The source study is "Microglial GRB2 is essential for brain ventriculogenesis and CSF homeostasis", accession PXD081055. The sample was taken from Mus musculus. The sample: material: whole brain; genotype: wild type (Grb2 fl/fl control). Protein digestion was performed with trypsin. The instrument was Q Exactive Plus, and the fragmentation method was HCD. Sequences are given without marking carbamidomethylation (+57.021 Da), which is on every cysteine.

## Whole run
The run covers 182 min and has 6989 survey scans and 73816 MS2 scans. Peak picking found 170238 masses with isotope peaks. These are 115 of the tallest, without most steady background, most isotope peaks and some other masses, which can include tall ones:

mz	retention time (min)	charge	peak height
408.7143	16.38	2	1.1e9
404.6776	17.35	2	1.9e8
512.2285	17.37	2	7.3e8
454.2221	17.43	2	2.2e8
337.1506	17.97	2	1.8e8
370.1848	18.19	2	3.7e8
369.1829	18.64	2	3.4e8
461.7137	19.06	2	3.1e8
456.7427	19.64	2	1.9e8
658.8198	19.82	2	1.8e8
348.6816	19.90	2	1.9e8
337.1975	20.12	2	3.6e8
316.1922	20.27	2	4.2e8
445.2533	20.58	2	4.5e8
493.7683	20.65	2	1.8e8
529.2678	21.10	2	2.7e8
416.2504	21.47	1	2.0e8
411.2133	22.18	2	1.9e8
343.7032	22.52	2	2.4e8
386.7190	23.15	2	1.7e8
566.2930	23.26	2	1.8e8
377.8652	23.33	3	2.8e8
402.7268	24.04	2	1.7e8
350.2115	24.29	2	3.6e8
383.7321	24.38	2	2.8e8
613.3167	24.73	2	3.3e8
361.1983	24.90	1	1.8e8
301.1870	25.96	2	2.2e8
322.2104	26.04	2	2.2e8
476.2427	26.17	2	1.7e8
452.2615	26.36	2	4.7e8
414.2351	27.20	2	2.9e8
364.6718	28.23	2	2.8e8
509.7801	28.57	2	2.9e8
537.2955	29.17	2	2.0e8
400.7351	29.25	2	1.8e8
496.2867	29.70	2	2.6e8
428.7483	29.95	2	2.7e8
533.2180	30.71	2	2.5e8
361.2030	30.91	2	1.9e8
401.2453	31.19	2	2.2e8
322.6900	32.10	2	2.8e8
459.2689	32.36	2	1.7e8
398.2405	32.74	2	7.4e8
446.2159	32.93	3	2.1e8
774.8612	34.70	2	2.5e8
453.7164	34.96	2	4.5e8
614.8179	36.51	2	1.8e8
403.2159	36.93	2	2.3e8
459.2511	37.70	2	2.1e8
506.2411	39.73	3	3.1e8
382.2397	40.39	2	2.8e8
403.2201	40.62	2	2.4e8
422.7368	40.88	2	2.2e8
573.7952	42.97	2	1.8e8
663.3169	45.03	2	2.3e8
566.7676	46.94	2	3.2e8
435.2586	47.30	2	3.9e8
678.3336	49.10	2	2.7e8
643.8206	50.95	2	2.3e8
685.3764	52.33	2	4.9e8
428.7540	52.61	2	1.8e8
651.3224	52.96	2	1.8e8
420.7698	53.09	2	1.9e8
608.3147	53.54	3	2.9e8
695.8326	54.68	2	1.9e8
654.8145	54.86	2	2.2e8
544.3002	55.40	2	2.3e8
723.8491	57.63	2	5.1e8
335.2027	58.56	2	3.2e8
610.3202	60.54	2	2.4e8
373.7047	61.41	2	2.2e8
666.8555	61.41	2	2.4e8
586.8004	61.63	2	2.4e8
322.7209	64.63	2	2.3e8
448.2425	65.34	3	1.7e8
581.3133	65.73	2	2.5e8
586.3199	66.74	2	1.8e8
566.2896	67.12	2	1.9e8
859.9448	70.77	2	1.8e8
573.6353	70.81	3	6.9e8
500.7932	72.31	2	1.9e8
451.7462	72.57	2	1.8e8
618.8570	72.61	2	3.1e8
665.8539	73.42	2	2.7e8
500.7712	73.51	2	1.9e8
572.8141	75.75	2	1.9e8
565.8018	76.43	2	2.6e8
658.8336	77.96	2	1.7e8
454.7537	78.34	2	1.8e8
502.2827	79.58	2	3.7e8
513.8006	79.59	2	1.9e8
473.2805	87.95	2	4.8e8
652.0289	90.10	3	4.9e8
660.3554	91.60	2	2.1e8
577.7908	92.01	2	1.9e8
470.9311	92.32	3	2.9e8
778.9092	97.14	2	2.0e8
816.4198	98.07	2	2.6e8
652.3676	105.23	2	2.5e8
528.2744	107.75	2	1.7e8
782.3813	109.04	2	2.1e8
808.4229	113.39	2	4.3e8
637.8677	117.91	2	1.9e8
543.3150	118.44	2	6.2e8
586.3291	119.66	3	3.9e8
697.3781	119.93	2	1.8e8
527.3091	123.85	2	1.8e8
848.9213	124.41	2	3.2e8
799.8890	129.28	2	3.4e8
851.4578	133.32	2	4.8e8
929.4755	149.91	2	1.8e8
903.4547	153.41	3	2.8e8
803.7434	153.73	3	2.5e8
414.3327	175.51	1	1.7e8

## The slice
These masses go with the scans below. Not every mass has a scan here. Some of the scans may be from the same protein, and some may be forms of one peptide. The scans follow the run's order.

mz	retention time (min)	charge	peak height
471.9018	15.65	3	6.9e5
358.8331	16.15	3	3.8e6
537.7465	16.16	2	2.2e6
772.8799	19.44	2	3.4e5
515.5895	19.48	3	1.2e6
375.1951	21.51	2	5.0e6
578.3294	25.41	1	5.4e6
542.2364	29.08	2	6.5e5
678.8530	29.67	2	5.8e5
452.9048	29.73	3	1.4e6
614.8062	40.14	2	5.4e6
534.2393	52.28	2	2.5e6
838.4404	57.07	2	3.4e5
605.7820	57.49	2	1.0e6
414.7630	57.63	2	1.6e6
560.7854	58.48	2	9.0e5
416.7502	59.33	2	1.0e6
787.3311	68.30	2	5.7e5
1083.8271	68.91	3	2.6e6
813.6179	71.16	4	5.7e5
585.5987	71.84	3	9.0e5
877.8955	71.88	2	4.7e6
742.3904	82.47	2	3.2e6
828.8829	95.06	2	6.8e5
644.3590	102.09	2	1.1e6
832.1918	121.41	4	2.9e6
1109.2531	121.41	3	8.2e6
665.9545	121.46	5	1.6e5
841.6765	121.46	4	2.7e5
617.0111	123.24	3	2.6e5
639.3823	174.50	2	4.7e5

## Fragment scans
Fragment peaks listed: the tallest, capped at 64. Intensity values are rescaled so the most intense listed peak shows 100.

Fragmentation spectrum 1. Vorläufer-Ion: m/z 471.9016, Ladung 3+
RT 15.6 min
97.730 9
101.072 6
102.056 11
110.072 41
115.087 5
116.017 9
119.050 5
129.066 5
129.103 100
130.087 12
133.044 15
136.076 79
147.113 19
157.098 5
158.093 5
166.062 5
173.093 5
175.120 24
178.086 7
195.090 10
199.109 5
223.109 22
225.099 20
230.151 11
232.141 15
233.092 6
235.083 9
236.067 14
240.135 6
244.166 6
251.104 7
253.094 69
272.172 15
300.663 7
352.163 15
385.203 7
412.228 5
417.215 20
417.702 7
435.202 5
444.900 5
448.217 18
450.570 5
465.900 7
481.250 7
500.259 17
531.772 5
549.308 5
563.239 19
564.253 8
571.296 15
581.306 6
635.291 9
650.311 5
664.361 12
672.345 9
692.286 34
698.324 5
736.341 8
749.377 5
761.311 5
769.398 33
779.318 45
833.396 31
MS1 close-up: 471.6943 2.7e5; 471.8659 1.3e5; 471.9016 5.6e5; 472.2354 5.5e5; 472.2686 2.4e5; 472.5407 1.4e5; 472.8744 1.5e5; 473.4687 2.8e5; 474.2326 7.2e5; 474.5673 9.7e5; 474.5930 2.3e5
Rank 1: DHVTKPTAM[Oxidation]GQGR 0.99
From: Protein FAM131B (Fam131b, Q3TY60)
Annotation: 101.072 = imm(Q); 110.072 = imm(H); 158.093 = y1-NH3; 175.120 = y1; 225.099 = a2; 232.141 = y2; 235.083 = b2-H2O; 253.094 = b2; 352.163 = b3; 417.215 = y4; 435.202 = b4-H2O; 450.570 = parent-CH4SO^3; 465.900 = parent-H2O^3; 481.250 = y9^2; 500.259 = y5-CH4SO; 531.772 = y10^2; 564.253 = y5; 571.296 = y6-CH4SO; 581.306 = b5; 635.291 = y6; 672.345 = y7-CH4SO; 736.341 = y7; 769.398 = y8-CH4SO; 833.396 = y8

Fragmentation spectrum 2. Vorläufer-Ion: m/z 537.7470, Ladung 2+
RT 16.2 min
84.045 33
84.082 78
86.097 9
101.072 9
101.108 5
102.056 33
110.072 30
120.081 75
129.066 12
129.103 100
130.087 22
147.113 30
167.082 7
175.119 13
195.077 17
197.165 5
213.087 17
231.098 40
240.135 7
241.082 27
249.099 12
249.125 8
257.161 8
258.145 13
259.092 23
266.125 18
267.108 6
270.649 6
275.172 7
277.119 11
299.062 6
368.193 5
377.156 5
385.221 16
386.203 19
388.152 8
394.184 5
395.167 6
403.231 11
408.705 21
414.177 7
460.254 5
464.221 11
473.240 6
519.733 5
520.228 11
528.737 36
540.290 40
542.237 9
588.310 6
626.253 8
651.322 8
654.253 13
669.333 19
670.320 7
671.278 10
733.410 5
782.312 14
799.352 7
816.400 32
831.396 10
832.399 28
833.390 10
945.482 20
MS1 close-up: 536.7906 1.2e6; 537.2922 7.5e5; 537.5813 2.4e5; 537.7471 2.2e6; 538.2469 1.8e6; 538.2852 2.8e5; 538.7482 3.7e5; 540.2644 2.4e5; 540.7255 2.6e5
Rank 1: EEFEHQQK 0.99
From: Heat shock cognate 71 kDa protein (Hspa8, P63017)
Annotation: 84.045 = imm(E-H2O); 84.082 = imm(K-NH3); 101.072 = imm(Q); 101.108 = imm(K); 102.056 = a1; 110.072 = imm(H); 120.081 = imm(F); 129.103 = y1-H2O; 130.087 = y1-NH3; 147.113 = y1; 231.098 = a2; 241.082 = b2-H2O; 249.099 = EH-H2O internal; 249.125 = EF-CO internal; 257.161 = y2-H2O; 258.145 = y2-NH3; 259.092 = b2; 266.125 = HQ internal; 267.108 = EH internal; 270.649 = y4^2; 275.172 = y2; 277.119 = EF internal; 377.156 = EHQ-H2O internal; 385.221 = y3-H2O; 386.203 = y3-NH3; 388.152 = b3-H2O; 394.184 = HQQ internal; 395.167 = EHQ internal; 403.231 = y3; 408.705 = y6^2; 414.177 = FEH internal; 464.221 = y7-H2O^2; 528.737 = parent-H2O^2; 540.290 = y4; 542.237 = FEHQ internal; 651.322 = y5-H2O; 654.253 = b5-H2O; 669.333 = y5; 782.312 = b6-H2O; 816.400 = y6

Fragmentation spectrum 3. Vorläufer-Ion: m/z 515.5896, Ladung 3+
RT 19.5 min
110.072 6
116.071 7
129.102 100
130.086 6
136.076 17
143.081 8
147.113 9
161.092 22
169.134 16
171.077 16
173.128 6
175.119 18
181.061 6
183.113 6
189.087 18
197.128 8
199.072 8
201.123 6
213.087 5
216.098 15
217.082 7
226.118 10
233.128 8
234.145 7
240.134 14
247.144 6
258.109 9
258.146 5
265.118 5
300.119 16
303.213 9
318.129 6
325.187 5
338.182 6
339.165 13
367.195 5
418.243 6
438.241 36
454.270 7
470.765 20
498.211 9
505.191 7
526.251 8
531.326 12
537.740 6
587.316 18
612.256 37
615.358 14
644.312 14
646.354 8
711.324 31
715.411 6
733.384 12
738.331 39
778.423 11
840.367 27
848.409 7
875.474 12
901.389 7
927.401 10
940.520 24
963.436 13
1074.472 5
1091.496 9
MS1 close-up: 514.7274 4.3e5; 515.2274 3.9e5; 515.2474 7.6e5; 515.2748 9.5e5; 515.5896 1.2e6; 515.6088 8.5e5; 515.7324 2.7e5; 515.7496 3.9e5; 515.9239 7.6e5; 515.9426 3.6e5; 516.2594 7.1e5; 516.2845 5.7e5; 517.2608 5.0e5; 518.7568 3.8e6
Rank 1: KEPVQDDSDLDRK 0.99
From: Cytoplasmic dynein 1 intermediate chain 1 (Dync1i1, O88485)
Annotation: 129.102 = y1-H2O; 130.086 = y1-NH3; 147.113 = y1; 240.134 = b2-H2O; 258.146 = b2; 303.213 = y2; 367.195 = y6^2; 418.243 = y3; 454.270 = b4; 531.326 = y4; 537.740 = y9-NH3^2; 644.312 = y11^2; 646.354 = y5; 733.384 = y6; 848.409 = y7; 963.436 = y8; 1074.472 = y9-NH3; 1091.496 = y9
Further peaks fit a co-eluting peptide: TSEVNCYR (2+), giving 175.119 = y1; 189.087 = b2; 318.129 = b3; 338.182 = y2; 498.211 = y3; 612.256 = y4; 711.324 = y5; 840.367 = y6; 927.401 = y7

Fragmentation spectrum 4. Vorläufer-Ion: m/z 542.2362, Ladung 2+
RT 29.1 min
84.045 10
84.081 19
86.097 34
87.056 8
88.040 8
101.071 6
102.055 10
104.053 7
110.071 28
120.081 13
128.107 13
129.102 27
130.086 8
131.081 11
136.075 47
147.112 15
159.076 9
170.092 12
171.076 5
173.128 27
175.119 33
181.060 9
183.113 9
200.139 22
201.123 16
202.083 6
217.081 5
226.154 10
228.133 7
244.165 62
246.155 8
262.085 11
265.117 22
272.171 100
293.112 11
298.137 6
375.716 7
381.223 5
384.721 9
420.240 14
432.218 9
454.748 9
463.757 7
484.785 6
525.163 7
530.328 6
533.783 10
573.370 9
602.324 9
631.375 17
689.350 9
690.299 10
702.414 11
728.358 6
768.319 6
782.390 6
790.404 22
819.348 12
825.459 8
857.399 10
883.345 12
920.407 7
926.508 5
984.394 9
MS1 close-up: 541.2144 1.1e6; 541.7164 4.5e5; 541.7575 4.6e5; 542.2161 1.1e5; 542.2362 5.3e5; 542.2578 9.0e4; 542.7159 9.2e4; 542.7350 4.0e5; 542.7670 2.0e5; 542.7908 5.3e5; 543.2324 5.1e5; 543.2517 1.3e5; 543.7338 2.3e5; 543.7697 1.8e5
Rank 1: VTDFM[Oxidation]DDPK 0.99
From: Protein IMPACT (Impact, O55091)
Annotation: 84.081 = imm(K-NH3); 88.040 = imm(D); 104.053 = imm(M); 120.081 = imm(F); 129.102 = y1-H2O; 130.086 = y1-NH3; 147.112 = y1; 173.128 = a2; 183.113 = b2-H2O; 201.123 = b2; 226.154 = y2-H2O; 244.165 = y2; 298.137 = b3-H2O; 525.163 = DFM[Oxidation]D internal; 768.319 = y6; 819.348 = y7-CH4SO; 883.345 = y7; 984.394 = y8
Further peaks fit a co-eluting peptide: SATGHTLLER (2+), giving 159.076 = b2; 175.119 = y1; 530.328 = y4; 631.375 = y5; 825.459 = y7; 926.508 = y8

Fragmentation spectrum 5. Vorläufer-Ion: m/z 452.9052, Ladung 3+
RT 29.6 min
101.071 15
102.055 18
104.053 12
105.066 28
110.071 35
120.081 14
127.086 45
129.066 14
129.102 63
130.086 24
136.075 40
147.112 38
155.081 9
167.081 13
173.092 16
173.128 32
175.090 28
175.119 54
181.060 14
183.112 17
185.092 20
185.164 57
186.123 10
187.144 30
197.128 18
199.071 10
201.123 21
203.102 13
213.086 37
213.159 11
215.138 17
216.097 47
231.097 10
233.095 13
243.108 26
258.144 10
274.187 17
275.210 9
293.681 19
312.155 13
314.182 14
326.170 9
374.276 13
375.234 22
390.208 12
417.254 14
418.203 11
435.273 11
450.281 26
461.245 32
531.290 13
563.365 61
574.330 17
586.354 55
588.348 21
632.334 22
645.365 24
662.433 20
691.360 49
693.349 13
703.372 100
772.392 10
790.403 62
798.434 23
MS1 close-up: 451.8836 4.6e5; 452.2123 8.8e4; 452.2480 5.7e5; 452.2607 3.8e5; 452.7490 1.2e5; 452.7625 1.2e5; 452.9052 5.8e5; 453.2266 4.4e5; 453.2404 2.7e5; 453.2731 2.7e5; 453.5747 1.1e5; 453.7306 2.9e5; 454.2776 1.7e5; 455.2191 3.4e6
Rank 1: SQITEPDPDVKK 0.99
From: Protein IMPACT (Impact, O55091)
Annotation: 101.071 = imm(Q); 102.055 = imm(E); 129.102 = y1-H2O; 130.086 = y1-NH3; 147.112 = y1; 199.071 = b2-NH3; 216.097 = b2; 275.210 = y2; 293.681 = y5^2; 312.155 = b3-NH3; 374.276 = y3; 586.354 = y5; 798.434 = y7

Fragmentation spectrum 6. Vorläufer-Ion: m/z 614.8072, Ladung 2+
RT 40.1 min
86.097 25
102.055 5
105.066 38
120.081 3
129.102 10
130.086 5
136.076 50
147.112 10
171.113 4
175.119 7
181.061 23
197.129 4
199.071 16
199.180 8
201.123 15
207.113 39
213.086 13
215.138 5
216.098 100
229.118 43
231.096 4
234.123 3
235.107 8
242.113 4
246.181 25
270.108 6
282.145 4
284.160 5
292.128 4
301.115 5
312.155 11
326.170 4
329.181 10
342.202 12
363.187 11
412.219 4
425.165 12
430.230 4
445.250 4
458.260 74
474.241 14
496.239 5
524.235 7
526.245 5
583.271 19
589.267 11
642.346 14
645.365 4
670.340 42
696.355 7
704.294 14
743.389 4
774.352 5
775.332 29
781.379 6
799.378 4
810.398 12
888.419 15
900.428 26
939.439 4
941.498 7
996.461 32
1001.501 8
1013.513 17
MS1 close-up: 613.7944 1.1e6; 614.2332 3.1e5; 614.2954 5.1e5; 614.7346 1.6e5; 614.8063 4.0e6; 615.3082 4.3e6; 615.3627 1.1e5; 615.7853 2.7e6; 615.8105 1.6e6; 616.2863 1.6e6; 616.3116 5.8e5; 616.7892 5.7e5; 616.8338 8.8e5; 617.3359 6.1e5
Compared with scan 5, this peptide measures about 128.09 Da lighter. Shared peaks include scan 5's b2 and y1. Shifted by that mass: that scan's y3 to 246.181 (y2 here), y5 to 458.260 (y4 here), y7 to 670.340 (y6 here).
Rank 1: SQITEPDPDVK 0.99
From: Protein IMPACT (Impact, O55091)
Annotation: 86.097 = imm(L/I); 102.055 = imm(E); 129.102 = y1-H2O; 130.086 = y1-NH3; 147.112 = y1; 199.071 = b2-NH3; 216.098 = b2; 246.181 = y2; 312.155 = b3-NH3; 329.181 = b3; 412.219 = b4-H2O; 425.165 = PDPD internal; 430.230 = b4; 458.260 = y4; 524.235 = PDPDV internal; 670.340 = y6; 799.378 = y7; 900.428 = y8; 1013.513 = y9
Further peaks fit a co-eluting peptide: AYGENIGYSEK (2+), giving 235.107 = b2; 292.128 = b3; 363.187 = y3; 583.271 = y5; 696.355 = y6; 810.398 = y7; 939.439 = y8; 996.461 = y9

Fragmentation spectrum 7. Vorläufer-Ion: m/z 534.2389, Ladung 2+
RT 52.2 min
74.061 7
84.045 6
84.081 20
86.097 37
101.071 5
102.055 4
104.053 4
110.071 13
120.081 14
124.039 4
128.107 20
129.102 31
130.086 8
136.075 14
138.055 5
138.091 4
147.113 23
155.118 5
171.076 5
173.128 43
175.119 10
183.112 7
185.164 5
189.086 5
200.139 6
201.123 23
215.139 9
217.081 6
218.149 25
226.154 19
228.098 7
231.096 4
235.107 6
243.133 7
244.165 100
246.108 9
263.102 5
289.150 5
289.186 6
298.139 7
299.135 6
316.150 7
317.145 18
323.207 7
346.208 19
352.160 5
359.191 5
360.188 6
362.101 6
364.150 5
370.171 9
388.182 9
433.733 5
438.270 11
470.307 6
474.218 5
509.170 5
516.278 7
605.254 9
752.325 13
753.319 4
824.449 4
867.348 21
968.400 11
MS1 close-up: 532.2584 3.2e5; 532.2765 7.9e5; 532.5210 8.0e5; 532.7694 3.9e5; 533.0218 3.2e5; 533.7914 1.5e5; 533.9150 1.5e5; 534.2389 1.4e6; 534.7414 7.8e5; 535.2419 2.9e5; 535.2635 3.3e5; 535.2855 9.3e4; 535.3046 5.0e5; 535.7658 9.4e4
Against scan 4, the neutral mass is about 15.99 Da lighter. The peaks in common include scan 4's b2, y1 and y2. Shifted by that mass: that scan's y6 to 752.325, y7 to 867.348, y8 to 968.400.
Rank 1: VTDFMDDPK 0.99
From: Protein IMPACT (Impact, O55091)
Annotation: 74.061 = imm(T); 84.081 = imm(K-NH3); 104.053 = imm(M); 120.081 = imm(F); 129.102 = y1-H2O; 130.086 = y1-NH3; 147.113 = y1; 173.128 = a2; 183.112 = b2-H2O; 189.086 = TD-CO internal; 201.123 = b2; 217.081 = TD internal; 226.154 = y2-H2O; 235.107 = DF-CO internal; 244.165 = y2; 263.102 = DF internal; 298.139 = b3-H2O; 316.150 = b3; 359.191 = y3; 362.101 = MDD internal; 364.150 = TDF internal; 474.218 = y4; 509.170 = DFMD internal; 605.254 = y5; 752.325 = y6; 867.348 = y7; 968.400 = y8

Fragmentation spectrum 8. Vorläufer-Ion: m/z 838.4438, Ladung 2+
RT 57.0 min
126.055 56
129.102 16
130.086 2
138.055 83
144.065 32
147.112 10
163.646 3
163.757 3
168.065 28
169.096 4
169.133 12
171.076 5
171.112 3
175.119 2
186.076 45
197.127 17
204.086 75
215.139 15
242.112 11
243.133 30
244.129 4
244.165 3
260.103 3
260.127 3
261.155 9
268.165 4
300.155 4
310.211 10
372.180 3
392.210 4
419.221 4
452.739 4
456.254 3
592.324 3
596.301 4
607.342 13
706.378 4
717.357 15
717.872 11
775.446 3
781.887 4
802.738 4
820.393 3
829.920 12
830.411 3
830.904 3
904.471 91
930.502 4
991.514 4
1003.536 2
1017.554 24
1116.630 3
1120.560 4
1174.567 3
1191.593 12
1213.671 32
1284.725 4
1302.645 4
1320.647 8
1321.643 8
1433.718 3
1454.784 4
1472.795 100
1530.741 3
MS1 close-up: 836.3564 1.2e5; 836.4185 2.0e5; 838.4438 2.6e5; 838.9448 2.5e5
Rank 1: STAPVLPTNTVSSAK with O-linked sugar of composition HexNAc1 (+203.079 Da) (unlocalised) 0.90
From: Myocardin-related transcription factor B (Mrtfb, P59759)
Annotation: 129.102 = y1-H2O; 130.086 = y1-NH3; 138.055 = ox HexNAc fragment; 144.065 = ox HexNAc fragment; 147.112 = y1; 168.065 = ox HexNAc-2H2O; 169.096 = AP internal; 169.133 = PV-CO internal; 171.076 = b2-H2O; 186.076 = ox HexNAc-H2O; 197.127 = PV internal; 204.086 = ox HexNAc; 242.112 = b3-H2O; 260.127 = b3; 268.165 = APV internal; 310.211 = PVL internal; 392.210 = y4; 452.739 = y9^2; 456.254 = b5; 592.324 = y6; 607.342 = y12^2; 706.378 = y7; 904.471 = y9; 1017.554 = y10; 1116.630 = y11; 1213.671 = y12; 1284.725 = y13; 1472.795 = Y0

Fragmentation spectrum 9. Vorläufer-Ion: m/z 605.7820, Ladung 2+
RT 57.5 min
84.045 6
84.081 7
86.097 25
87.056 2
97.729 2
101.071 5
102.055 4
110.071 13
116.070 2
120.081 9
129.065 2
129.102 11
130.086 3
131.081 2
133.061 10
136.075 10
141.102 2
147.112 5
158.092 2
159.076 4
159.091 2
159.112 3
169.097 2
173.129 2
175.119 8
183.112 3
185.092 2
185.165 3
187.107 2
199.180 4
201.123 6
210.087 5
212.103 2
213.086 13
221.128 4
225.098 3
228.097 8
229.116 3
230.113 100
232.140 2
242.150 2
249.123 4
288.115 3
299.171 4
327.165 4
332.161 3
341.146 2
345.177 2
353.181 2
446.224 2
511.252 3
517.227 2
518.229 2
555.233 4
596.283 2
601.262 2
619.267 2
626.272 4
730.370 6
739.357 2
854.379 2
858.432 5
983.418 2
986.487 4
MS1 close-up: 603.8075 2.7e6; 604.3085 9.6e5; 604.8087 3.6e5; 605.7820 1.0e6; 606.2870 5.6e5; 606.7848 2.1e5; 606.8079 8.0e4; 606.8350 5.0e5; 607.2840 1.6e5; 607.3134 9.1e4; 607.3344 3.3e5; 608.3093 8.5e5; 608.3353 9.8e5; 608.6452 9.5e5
Rank 1: ASSVTTFTGEPN 0.99
From: Cysteine-rich protein 2 (Crip2, Q9DCT8)
Annotation: 84.045 = imm(E-H2O); 87.056 = imm(N); 102.055 = imm(E); 120.081 = imm(F); 131.081 = a2; 133.061 = y1; 159.076 = b2; 159.112 = SV-CO internal; 169.097 = SV-H2O internal; 173.129 = VT-CO internal; 183.112 = VT-H2O internal; 187.107 = SV internal; 201.123 = VT internal; 212.103 = y2-H2O; 213.086 = y2-NH3; 221.128 = TF-CO internal; 228.097 = b3-H2O; 230.113 = y2; 249.123 = TF internal; 327.165 = b4-H2O; 341.146 = y3-H2O; 345.177 = b4; 446.224 = b5; 517.227 = y5

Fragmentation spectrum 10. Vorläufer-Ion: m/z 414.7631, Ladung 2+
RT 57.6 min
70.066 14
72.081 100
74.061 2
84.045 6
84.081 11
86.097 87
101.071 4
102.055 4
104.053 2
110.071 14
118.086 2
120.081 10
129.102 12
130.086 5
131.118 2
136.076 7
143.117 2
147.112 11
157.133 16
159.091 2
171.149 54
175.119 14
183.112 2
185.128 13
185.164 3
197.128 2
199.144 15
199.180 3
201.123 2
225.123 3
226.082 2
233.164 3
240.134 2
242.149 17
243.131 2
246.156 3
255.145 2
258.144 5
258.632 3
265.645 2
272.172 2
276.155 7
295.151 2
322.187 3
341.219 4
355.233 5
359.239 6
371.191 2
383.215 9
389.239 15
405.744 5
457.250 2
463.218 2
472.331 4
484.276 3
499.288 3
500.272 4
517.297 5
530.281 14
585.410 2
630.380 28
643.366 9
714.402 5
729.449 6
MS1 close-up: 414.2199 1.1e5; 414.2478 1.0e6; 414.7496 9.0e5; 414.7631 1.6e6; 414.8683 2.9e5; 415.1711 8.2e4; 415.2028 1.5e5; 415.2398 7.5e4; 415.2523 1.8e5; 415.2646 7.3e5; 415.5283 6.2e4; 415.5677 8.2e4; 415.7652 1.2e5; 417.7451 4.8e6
Rank 1: VVLQLEK 0.99
From: Inositol polyphosphate-5-phosphatase A (Inpp5a, Q7TNC9) (or a close relative)
Annotation: 72.081 = imm(V); 84.045 = imm(E-H2O); 84.081 = imm(K-NH3); 86.097 = imm(L/I); 101.071 = imm(Q); 102.055 = imm(E); 129.102 = y1-H2O; 130.086 = y1-NH3; 147.112 = y1; 171.149 = a2; 199.144 = b2; 242.149 = LQ internal; 258.144 = y2-H2O; 276.155 = y2; 341.219 = VLQ internal; 355.233 = LQL internal; 371.191 = QLE internal; 389.239 = y3; 484.276 = LQLE internal; 499.288 = y4-H2O; 500.272 = y4-NH3; 517.297 = y4; 630.380 = y5; 729.449 = y6

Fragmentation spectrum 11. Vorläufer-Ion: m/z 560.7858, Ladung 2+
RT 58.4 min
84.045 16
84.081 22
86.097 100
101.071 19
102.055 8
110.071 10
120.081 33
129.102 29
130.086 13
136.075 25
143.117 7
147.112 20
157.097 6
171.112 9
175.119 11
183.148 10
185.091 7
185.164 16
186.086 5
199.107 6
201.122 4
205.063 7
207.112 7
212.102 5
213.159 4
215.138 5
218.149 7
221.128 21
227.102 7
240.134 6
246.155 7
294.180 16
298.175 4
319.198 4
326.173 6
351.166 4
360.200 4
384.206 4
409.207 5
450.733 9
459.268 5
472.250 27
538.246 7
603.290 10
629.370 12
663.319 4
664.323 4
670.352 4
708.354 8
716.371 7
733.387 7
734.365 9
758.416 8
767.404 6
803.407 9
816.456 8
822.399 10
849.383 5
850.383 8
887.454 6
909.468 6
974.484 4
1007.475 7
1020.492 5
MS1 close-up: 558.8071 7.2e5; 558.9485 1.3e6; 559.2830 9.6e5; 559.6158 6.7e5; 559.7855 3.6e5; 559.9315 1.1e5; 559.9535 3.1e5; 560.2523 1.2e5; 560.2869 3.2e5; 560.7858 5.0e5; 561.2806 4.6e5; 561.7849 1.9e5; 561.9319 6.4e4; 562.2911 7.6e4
Rank 1: LGQNGIEDFK 0.99
From: Serine/threonine-protein kinase MRCK beta (Cdc42bpb, Q7TT50) (or a close relative)
Annotation: 84.045 = imm(E-H2O); 84.081 = imm(K-NH3); 86.097 = imm(L/I); 101.071 = imm(Q); 102.055 = imm(E); 120.081 = imm(F); 129.102 = y1-H2O; 130.086 = y1-NH3; 143.117 = a2; 147.112 = y1; 171.112 = b2; 294.180 = y2; 326.173 = y5^2; 409.207 = y3; 538.246 = y4; 708.354 = y6; 822.399 = y7; 1007.475 = y9
Further peaks fit a co-eluting peptide: YGPSLMPGGNK (2+), giving 472.250 = y5; 603.290 = y6; 716.371 = y7; 803.407 = y8

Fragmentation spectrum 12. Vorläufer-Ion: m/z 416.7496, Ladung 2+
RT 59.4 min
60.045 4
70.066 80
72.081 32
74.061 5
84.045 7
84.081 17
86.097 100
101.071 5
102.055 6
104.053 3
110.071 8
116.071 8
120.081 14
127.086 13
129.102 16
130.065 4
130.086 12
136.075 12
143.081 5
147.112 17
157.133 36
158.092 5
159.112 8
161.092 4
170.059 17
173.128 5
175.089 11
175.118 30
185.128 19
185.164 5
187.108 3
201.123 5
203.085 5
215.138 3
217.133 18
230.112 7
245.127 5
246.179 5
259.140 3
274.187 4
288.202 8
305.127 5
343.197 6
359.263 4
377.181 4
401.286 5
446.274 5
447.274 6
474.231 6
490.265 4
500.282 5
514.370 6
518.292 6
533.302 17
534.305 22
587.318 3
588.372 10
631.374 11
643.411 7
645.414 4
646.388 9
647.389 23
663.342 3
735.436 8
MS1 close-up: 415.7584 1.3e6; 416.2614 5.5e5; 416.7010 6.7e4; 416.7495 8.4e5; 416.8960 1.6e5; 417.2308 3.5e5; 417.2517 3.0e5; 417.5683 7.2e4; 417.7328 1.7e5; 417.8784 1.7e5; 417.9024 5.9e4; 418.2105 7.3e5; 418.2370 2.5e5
Rank 1: PFTQLVK 0.55; else none of these 0.45
From: Serine/threonine-protein kinase MRCK beta (Cdc42bpb, Q7TT50), if the peptide is right
Annotation: 70.066 = imm(P); 72.081 = imm(V); 74.061 = imm(T); 84.045 = imm(Q-NH3); 84.081 = imm(K-NH3); 86.097 = imm(L/I); 101.071 = imm(Q); 120.081 = imm(F); 129.102 = y1-H2O; 130.086 = y1-NH3; 147.112 = y1; 217.133 = a2; 230.112 = TQ internal; 245.127 = b2; 246.179 = y2; 343.197 = TQL internal; 359.263 = y3; 377.181 = FTQ internal; 474.231 = b4; 490.265 = FTQL internal; 587.318 = b5; 588.372 = y5; 735.436 = y6

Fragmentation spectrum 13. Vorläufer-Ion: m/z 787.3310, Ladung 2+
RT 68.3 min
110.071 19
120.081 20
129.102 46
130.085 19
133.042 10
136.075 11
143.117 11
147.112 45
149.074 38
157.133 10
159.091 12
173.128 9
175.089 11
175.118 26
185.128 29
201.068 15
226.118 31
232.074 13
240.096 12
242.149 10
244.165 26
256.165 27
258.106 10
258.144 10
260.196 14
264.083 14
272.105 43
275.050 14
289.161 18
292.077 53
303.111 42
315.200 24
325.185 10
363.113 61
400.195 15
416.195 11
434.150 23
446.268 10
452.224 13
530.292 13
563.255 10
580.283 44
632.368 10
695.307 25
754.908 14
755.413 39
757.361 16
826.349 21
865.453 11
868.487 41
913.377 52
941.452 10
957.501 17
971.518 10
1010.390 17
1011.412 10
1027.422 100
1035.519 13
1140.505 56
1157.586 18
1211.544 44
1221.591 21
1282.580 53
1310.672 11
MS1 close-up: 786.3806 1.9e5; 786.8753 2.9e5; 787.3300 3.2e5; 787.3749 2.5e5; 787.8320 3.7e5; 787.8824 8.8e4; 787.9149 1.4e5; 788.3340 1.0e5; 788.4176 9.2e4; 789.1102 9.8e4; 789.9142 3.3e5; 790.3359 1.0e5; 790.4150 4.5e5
Rank 1: MCAALNSMDQYGGR 0.99
From: Protein bassoon (Bsn, O88737)
Annotation: 133.042 = imm(C(cam)); 136.075 = imm(Y); 157.133 = AL-CO internal; 175.118 = y1; 185.128 = AL internal; 232.074 = CA internal; 256.165 = AAL internal; 264.083 = a2; 289.161 = y3; 292.077 = b2; 303.111 = CAA internal; 363.113 = b3; 416.195 = CAAL internal; 434.150 = b4; 452.224 = y4; 563.255 = y5-NH3; 580.283 = y5; 695.307 = y6; 826.349 = y7; 913.377 = y8; 1010.390 = y9-NH3; 1027.422 = y9; 1140.505 = y10; 1211.544 = y11; 1282.580 = y12

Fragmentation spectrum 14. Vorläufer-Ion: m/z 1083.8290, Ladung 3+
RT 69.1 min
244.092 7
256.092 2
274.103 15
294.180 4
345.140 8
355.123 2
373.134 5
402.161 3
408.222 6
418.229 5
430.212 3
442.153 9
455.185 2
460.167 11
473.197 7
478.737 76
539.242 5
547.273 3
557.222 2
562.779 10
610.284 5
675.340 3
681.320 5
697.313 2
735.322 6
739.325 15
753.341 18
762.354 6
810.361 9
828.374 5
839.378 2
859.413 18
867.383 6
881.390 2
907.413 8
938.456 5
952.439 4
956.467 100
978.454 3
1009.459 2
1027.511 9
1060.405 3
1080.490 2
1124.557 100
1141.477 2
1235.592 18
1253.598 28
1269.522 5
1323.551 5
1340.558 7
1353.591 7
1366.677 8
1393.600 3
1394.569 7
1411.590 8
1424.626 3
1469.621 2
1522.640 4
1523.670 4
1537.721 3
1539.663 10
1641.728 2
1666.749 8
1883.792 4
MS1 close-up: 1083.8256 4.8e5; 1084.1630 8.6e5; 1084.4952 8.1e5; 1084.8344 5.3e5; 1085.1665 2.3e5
Rank 1: GEGESPPVNGTDEAAGATGDAIEPAPPSQEAEAK 0.99
From: MARCKS-related protein (Marcksl1, P28667)
Annotation: 244.092 = b3; 256.092 = GES-H2O internal; 274.103 = GES internal; 294.180 = PPV internal; 345.140 = a4; 355.123 = b4-H2O; 373.134 = b4; 408.222 = PPVN internal; 418.229 = y4; 430.212 = y8^2; 442.153 = b5-H2O; 460.167 = b5; 478.737 = y9^2; 539.242 = PPSQE internal; 547.273 = y5; 557.222 = b6; 562.779 = y11^2; 610.284 = PPSQEA internal; 735.322 = b8-H2O; 753.341 = b8; 762.354 = y7; 859.413 = y8; 867.383 = b9; 938.456 = y9-H2O; 956.467 = y9; 1027.511 = y10; 1124.557 = y11; 1235.592 = y12-H2O; 1253.598 = y12; 1269.522 = b13; 1340.558 = b14; 1366.677 = y13; 1394.569 = b15-NH3; 1411.590 = b15; 1522.640 = b17-NH3; 1539.663 = b17; 1883.792 = b21

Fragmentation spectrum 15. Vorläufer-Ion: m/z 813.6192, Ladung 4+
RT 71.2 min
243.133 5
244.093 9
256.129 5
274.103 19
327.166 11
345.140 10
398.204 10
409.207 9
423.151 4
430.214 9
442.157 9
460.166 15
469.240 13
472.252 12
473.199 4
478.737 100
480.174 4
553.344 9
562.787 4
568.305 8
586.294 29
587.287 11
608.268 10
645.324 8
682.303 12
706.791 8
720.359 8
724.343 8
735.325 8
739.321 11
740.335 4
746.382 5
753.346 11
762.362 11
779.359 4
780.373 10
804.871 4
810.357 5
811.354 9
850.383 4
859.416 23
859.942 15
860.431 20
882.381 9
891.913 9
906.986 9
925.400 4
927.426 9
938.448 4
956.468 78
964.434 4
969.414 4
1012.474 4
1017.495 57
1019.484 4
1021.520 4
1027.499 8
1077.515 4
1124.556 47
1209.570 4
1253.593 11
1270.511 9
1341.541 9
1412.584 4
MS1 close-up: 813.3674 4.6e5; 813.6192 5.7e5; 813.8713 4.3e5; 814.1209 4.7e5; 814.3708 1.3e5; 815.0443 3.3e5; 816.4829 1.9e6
Rank 1: GEGESPPVN[Deamidated]GTDEAAGATGDAIEPAPPSQEAEAK with an M+1 precursor 0.90
From: MARCKS-related protein (Marcksl1, P28667)
Annotation: 243.133 = IE internal; 244.093 = b3; 274.103 = GES internal; 345.140 = SQE internal; 409.207 = PPVN[Deamidated] internal; 430.214 = y8^2; 442.157 = b5-H2O; 460.166 = b5; 478.737 = y9^2; 562.787 = y11^2; 735.325 = b8-H2O; 753.346 = b8; 762.362 = y7; 859.416 = y8; 925.400 = b10; 938.448 = y9-H2O; 956.468 = y9; 1027.499 = y10; 1124.556 = y11; 1253.593 = y12; 1270.511 = b13; 1341.541 = b14; 1412.584 = b15

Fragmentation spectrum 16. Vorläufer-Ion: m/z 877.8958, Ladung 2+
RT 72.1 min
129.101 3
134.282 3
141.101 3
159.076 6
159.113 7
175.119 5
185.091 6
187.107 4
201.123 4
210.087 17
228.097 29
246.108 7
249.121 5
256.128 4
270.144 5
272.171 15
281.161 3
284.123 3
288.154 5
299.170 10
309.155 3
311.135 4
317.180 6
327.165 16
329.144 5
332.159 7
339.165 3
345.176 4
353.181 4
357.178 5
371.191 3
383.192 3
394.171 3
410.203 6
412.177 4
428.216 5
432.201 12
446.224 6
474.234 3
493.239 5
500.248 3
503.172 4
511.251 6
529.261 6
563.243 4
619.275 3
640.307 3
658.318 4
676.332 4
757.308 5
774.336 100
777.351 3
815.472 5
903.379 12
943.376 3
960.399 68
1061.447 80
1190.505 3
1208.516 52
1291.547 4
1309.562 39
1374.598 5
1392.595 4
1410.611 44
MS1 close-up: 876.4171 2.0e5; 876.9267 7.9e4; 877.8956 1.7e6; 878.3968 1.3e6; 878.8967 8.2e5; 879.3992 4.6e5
Against scan 9, the neutral mass is about 544.23 Da heavier. Shared peaks include scan 9's b2, b4 and b5. Moved by the same mass: scan 9's y2 to 774.336 (y6 here), y5 to 1061.447 (y9 here).
Rank 1: ASSVTTFTGEPNMCPR 0.99
From: Cysteine-rich protein 2 (Crip2, Q9DCT8)
Annotation: 159.076 = b2; 159.113 = SV-CO internal; 175.119 = y1; 187.107 = SV internal; 201.123 = VT internal; 228.097 = b3-H2O; 246.108 = b3; 249.121 = TF internal; 270.144 = SVT-H2O internal; 272.171 = y2; 284.123 = GEP internal; 288.154 = SVT internal; 317.180 = a4; 327.165 = b4-H2O; 345.176 = b4; 428.216 = b5-H2O; 432.201 = y3; 446.224 = b5; 503.172 = PNMC internal; 529.261 = b6-H2O; 563.243 = y4; 676.332 = b7-H2O; 757.308 = y6-NH3; 774.336 = y6; 903.379 = y7; 943.376 = y8-NH3; 960.399 = y8; 1061.447 = y9; 1190.505 = y10-H2O; 1208.516 = y10; 1291.547 = y11-H2O; 1309.562 = y11; 1392.595 = y12-H2O; 1410.611 = y12

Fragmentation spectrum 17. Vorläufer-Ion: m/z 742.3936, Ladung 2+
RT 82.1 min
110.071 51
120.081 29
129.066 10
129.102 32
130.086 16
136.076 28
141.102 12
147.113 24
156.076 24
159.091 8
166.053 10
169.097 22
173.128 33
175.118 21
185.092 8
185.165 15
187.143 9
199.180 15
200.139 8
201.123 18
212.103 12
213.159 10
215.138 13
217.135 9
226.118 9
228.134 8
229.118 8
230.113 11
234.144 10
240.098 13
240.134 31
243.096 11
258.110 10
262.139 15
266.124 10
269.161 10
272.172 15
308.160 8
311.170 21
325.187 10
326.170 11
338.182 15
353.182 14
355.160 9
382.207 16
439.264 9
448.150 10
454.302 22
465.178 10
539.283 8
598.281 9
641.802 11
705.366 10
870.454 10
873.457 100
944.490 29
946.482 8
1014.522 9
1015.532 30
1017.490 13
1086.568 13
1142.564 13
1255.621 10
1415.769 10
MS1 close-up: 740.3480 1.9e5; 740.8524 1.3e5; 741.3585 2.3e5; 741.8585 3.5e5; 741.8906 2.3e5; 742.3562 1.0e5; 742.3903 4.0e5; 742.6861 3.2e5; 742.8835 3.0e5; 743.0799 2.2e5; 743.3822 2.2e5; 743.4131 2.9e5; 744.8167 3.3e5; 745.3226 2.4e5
Rank 1: DLPAAAAPAGPASFAR with an M+1 precursor 0.90
Annotation: 120.081 = imm(F); 175.118 = y1; 201.123 = a2; 226.118 = PAG internal; 229.118 = b2; 240.134 = PAA internal; 308.160 = b3-H2O; 311.170 = PAAA internal; 326.170 = b3; 382.207 = PAAAA internal; 539.283 = b6; 705.366 = y7; 873.457 = y9; 944.490 = y10; 1015.532 = y11; 1086.568 = y12

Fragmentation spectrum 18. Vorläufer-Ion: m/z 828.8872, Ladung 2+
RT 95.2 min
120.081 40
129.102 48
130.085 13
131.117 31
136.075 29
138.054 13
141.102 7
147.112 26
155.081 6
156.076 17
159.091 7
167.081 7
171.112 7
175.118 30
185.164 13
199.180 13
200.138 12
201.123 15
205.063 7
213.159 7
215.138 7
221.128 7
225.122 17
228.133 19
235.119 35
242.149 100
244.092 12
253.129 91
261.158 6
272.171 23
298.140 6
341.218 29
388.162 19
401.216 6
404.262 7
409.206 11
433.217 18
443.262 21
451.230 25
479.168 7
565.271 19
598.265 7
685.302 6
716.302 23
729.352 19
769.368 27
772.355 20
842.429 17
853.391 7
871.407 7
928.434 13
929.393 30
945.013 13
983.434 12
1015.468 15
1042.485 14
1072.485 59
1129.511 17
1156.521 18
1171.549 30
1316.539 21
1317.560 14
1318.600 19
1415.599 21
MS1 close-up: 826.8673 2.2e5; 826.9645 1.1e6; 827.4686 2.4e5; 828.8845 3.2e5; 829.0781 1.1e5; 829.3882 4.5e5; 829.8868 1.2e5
Rank 1: LQVCNLCGFNPTPH 0.99
From: Protein bassoon (Bsn, O88737)
Annotation: 120.081 = imm(F); 156.076 = y1; 200.138 = QV-CO internal; 225.122 = b2-NH3; 228.133 = QV internal; 235.119 = y2-H2O; 242.149 = b2; 253.129 = y2; 341.218 = b3; 388.162 = QVC internal; 433.217 = y4-H2O; 451.230 = y4; 479.168 = CGFN internal; 565.271 = y5; 598.265 = b5-NH3; 769.368 = y7; 929.393 = y8; 1042.485 = y9; 1156.521 = y10; 1316.539 = y11

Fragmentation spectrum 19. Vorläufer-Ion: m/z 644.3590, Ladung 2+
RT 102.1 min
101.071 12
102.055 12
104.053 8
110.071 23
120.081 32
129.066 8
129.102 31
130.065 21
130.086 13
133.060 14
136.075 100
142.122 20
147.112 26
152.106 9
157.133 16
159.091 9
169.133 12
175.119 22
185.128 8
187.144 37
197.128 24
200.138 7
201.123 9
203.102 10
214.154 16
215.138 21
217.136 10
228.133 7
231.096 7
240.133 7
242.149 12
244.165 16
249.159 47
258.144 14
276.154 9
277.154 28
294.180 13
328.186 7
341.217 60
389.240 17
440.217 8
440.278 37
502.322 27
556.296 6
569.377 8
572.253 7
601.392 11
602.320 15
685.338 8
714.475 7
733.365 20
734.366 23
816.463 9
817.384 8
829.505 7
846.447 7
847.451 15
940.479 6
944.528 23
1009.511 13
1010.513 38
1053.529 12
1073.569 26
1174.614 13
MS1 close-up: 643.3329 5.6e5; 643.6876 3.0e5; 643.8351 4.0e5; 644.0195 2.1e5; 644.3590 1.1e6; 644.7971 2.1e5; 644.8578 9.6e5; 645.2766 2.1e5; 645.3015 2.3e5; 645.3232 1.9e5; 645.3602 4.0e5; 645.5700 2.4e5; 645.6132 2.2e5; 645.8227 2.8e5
Rank 1: LTEDDLVLLEK 0.99
From: Phospholipase A-2-activating protein (Plaa, P27612)
Annotation: 102.055 = imm(E); 129.102 = y1-H2O; 130.086 = y1-NH3; 147.112 = y1; 187.144 = a2; 197.128 = b2-H2O; 215.138 = b2; 258.144 = y2-H2O; 276.154 = y2; 328.186 = DLV internal; 389.240 = y3; 502.322 = y4; 601.392 = y5; 714.475 = y6; 829.505 = y7; 944.528 = y8; 1073.569 = y9; 1174.614 = y10

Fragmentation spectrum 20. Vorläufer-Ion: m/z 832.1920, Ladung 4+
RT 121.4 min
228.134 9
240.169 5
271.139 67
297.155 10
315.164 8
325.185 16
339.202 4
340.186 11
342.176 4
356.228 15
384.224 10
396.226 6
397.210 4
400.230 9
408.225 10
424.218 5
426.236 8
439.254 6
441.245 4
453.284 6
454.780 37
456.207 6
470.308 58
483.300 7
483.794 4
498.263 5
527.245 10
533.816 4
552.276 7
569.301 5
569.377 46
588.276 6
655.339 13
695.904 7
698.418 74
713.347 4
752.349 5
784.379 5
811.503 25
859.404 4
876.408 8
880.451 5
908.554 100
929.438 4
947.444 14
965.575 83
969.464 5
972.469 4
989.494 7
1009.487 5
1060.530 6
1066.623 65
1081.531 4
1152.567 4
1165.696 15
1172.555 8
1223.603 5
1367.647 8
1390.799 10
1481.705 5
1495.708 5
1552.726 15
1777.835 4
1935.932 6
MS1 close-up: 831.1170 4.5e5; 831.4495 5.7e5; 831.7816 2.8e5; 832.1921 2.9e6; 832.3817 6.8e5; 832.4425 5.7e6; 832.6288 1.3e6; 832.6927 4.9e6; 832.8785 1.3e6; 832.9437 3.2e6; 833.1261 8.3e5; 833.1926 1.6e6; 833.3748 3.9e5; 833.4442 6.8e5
Rank 1: GVNIGGAGSYIYEKPQTEAPQVTGPIEVPVVR 0.99
From: Cysteine-rich protein 2 (Crip2, Q9DCT8)
Annotation: 228.134 = NI internal; 271.139 = b3; 297.155 = APQ internal; 325.185 = PQV internal; 340.186 = PIE internal; 342.176 = NIGG internal; 356.228 = y3-NH3; 384.224 = b4; 396.226 = APQV internal; 397.210 = GPIE internal; 424.218 = b5-NH3; 426.236 = PQVT internal; 439.254 = PIEV internal; 441.245 = b5; 453.284 = y4-NH3; 454.780 = y8^2; 456.207 = PQTE internal; 470.308 = y4; 498.263 = b6; 527.245 = SYIY internal; 533.816 = y10^2; 552.276 = b7-NH3; 569.301 = b7; 569.377 = y5; 695.904 = y13^2; 698.418 = y6; 713.347 = b9; 811.503 = y7; 876.408 = b10; 908.554 = y8; 965.575 = y9; 972.469 = b11-NH3; 989.494 = b11; 1066.623 = y10; 1152.567 = b12; 1165.696 = y11; 1390.799 = y13; 1935.932 = b19

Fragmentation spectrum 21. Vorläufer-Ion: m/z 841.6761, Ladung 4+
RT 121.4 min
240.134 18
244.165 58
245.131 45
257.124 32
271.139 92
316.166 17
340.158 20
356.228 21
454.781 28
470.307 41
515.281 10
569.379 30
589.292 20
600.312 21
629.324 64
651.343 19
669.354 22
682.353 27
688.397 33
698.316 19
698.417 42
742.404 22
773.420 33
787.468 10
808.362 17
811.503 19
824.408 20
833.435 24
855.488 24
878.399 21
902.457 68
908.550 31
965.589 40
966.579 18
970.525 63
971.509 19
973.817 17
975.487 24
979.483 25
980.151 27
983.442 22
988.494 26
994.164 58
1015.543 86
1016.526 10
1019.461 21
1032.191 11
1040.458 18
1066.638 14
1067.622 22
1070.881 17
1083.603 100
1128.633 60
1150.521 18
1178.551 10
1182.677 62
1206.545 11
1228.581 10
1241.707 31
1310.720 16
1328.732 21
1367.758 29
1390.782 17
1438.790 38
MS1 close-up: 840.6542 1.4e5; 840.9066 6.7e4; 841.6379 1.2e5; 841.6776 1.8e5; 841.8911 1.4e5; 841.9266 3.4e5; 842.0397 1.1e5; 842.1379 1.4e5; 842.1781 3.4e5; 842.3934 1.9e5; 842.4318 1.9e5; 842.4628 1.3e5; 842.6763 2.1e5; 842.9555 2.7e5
Rank 1: GVNIGGAGSYIYEKPQTEAPQVTGPIEVPVVR and a calcium ion in place of two protons (+37.947 Da), position not fixed by the fragments 0.40; else none of these 0.60
From: Cysteine-rich protein 2 (Crip2, Q9DCT8), if the peptide is right
Annotation: 271.139 = b3; 356.228 = y3-NH3; 454.781 = y8^2; 470.307 = y4; 569.379 = y5; 698.417 = y6; 811.503 = y7; 878.399 = b17-H2O^2; 908.550 = y8; 965.589 = y9; 971.509 = b11-H2O; 994.164 = y28^3; 1066.638 = y10; 1228.581 = b24^2; 1390.782 = y13

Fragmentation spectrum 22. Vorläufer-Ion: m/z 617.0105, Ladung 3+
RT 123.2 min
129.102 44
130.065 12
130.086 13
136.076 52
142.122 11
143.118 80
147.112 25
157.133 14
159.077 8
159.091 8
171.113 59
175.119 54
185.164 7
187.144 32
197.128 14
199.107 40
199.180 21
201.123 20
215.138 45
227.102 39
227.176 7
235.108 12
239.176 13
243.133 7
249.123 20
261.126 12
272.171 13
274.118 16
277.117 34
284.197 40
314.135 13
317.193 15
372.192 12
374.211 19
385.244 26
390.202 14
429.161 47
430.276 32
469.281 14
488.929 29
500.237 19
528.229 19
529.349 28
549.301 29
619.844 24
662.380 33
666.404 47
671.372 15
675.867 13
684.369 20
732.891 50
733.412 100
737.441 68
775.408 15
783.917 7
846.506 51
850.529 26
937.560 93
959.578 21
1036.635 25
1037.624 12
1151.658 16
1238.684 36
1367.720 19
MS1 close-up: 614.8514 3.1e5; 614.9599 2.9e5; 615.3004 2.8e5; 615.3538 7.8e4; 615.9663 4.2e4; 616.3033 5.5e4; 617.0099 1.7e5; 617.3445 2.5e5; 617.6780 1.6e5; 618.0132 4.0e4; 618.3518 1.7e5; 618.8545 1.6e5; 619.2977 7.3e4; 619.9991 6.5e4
Rank 1: GLLTPESDVSIAHVLAAR 0.99
From: Family with sequence similarity 98, member C (Fam98c, E9PYD1)
Annotation: 143.118 = a2; 171.113 = b2; 175.119 = y1; 187.144 = LT-CO internal; 197.128 = LT-H2O internal; 199.107 = TP internal; 199.180 = LL-CO internal; 201.123 = SI internal; 215.138 = LT internal; 227.102 = PE internal; 227.176 = LL internal; 284.197 = b3; 314.135 = PES internal; 317.193 = y3; 385.244 = b4; 429.161 = PESD internal; 430.276 = y4; 469.281 = y9^2; 528.229 = PESDV internal; 529.349 = y5; 619.844 = y12^2; 666.404 = y6; 684.369 = y13^2; 732.891 = y14^2; 737.441 = y7; 850.529 = y8; 937.560 = y9; 1036.635 = y10; 1151.658 = y11; 1238.684 = y12; 1367.720 = y13

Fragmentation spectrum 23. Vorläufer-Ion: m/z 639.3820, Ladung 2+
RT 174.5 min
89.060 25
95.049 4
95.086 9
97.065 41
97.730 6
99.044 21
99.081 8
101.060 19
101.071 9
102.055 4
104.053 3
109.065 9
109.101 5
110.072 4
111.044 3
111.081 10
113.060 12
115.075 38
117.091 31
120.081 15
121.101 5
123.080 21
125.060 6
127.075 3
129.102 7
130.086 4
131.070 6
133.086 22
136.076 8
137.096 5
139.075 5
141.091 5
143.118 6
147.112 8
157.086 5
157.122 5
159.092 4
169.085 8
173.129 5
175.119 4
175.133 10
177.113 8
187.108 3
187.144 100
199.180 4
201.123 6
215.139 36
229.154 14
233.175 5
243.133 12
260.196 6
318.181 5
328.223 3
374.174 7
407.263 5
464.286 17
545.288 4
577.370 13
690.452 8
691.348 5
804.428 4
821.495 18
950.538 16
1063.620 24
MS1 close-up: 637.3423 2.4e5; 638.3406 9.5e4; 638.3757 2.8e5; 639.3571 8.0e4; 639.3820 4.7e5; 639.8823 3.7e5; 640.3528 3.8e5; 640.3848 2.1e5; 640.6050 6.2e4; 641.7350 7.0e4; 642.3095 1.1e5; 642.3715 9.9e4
Rank 1: TILEMILGFLK 0.99
From: MMS19 nucleotide excision repair protein homolog (Mms19, Q9D071)
Annotation: 102.055 = imm(E); 104.053 = imm(M); 120.081 = imm(F); 129.102 = y1-H2O; 130.086 = y1-NH3; 147.112 = y1; 187.144 = a2; 215.139 = b2; 260.196 = y2; 318.181 = LGF internal; 328.223 = b3; 374.174 = LEM internal; 407.263 = y3; 464.286 = y4; 577.370 = y5; 690.452 = y6; 821.495 = y7; 950.538 = y8; 1063.620 = y9

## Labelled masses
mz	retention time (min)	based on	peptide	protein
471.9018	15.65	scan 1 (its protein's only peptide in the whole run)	DHVTKPTAM[Oxidation]GQGR	Fam131b (rests on one peptide)
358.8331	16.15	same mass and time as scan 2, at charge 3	EEFEHQQK	Hspa8
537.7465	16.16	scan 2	EEFEHQQK	Hspa8
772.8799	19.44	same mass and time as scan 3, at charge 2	KEPVQDDSDLDRK	Dync1i1
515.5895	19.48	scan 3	KEPVQDDSDLDRK	Dync1i1
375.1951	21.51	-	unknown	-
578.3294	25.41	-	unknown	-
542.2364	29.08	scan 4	VTDFM[Oxidation]DDPK	Impact
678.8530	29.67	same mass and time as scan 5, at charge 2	SQITEPDPDVKK	Impact
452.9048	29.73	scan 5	SQITEPDPDVKK	Impact
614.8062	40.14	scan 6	SQITEPDPDVK	Impact
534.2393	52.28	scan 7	VTDFMDDPK	Impact
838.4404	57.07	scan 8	STAPVLPTNTVSSAK with O-linked sugar of composition HexNAc1 (+203.079 Da); the site is not settled	Mrtfb
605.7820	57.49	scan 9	ASSVTTFTGEPN	Crip2
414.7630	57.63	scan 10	VVLQLEK	Inpp5a (or a close relative)
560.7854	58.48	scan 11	LGQNGIEDFK	Cdc42bpb (or a close relative)
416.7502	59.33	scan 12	PFTQLVK (uncertain)	Cdc42bpb, if the peptide is right
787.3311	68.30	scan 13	MCAALNSMDQYGGR	Bsn
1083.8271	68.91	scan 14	GEGESPPVNGTDEAAGATGDAIEPAPPSQEAEAK	Marcksl1
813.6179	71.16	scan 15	GEGESPPVN[Deamidated]GTDEAAGATGDAIEPAPPSQEAEAK with an M+1 precursor	Marcksl1
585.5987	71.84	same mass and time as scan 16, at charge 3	ASSVTTFTGEPNMCPR	Crip2
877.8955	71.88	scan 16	ASSVTTFTGEPNMCPR	Crip2
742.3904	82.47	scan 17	DLPAAAAPAGPASFAR with an M+1 precursor	-
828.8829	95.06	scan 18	LQVCNLCGFNPTPH	Bsn
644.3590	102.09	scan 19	LTEDDLVLLEK	Plaa
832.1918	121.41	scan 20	GVNIGGAGSYIYEKPQTEAPQVTGPIEVPVVR	Crip2
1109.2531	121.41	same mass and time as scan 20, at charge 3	GVNIGGAGSYIYEKPQTEAPQVTGPIEVPVVR	Crip2
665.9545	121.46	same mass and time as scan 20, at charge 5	GVNIGGAGSYIYEKPQTEAPQVTGPIEVPVVR	Crip2
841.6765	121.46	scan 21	GVNIGGAGSYIYEKPQTEAPQVTGPIEVPVVR + a calcium ion in place of two protons (+37.947 Da) (site open) (only a guess)	Crip2, if the peptide is right
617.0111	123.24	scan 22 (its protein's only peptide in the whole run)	GLLTPESDVSIAHVLAAR	Fam98c (rests on one peptide)
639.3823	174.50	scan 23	TILEMILGFLK	Mms19

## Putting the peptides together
- Scans 4, 5, 6 and 7: 3 peptides of Protein IMPACT (Impact, O55091). These scans cover residues 41-49 and 117-128 of its 318 residues.
- Scans 9, 16 and 20: 3 peptides of Cysteine-rich protein 2 (Crip2, Q9DCT8). These scans cover residues 66-97 and 113-128 of its 208 residues. Scan 21 may belong here too.
- Scans 13 and 18: 2 peptides of Protein bassoon (Bsn, O88737). These scans cover residues 489-502 and 2106-2119 of its 3942 residues.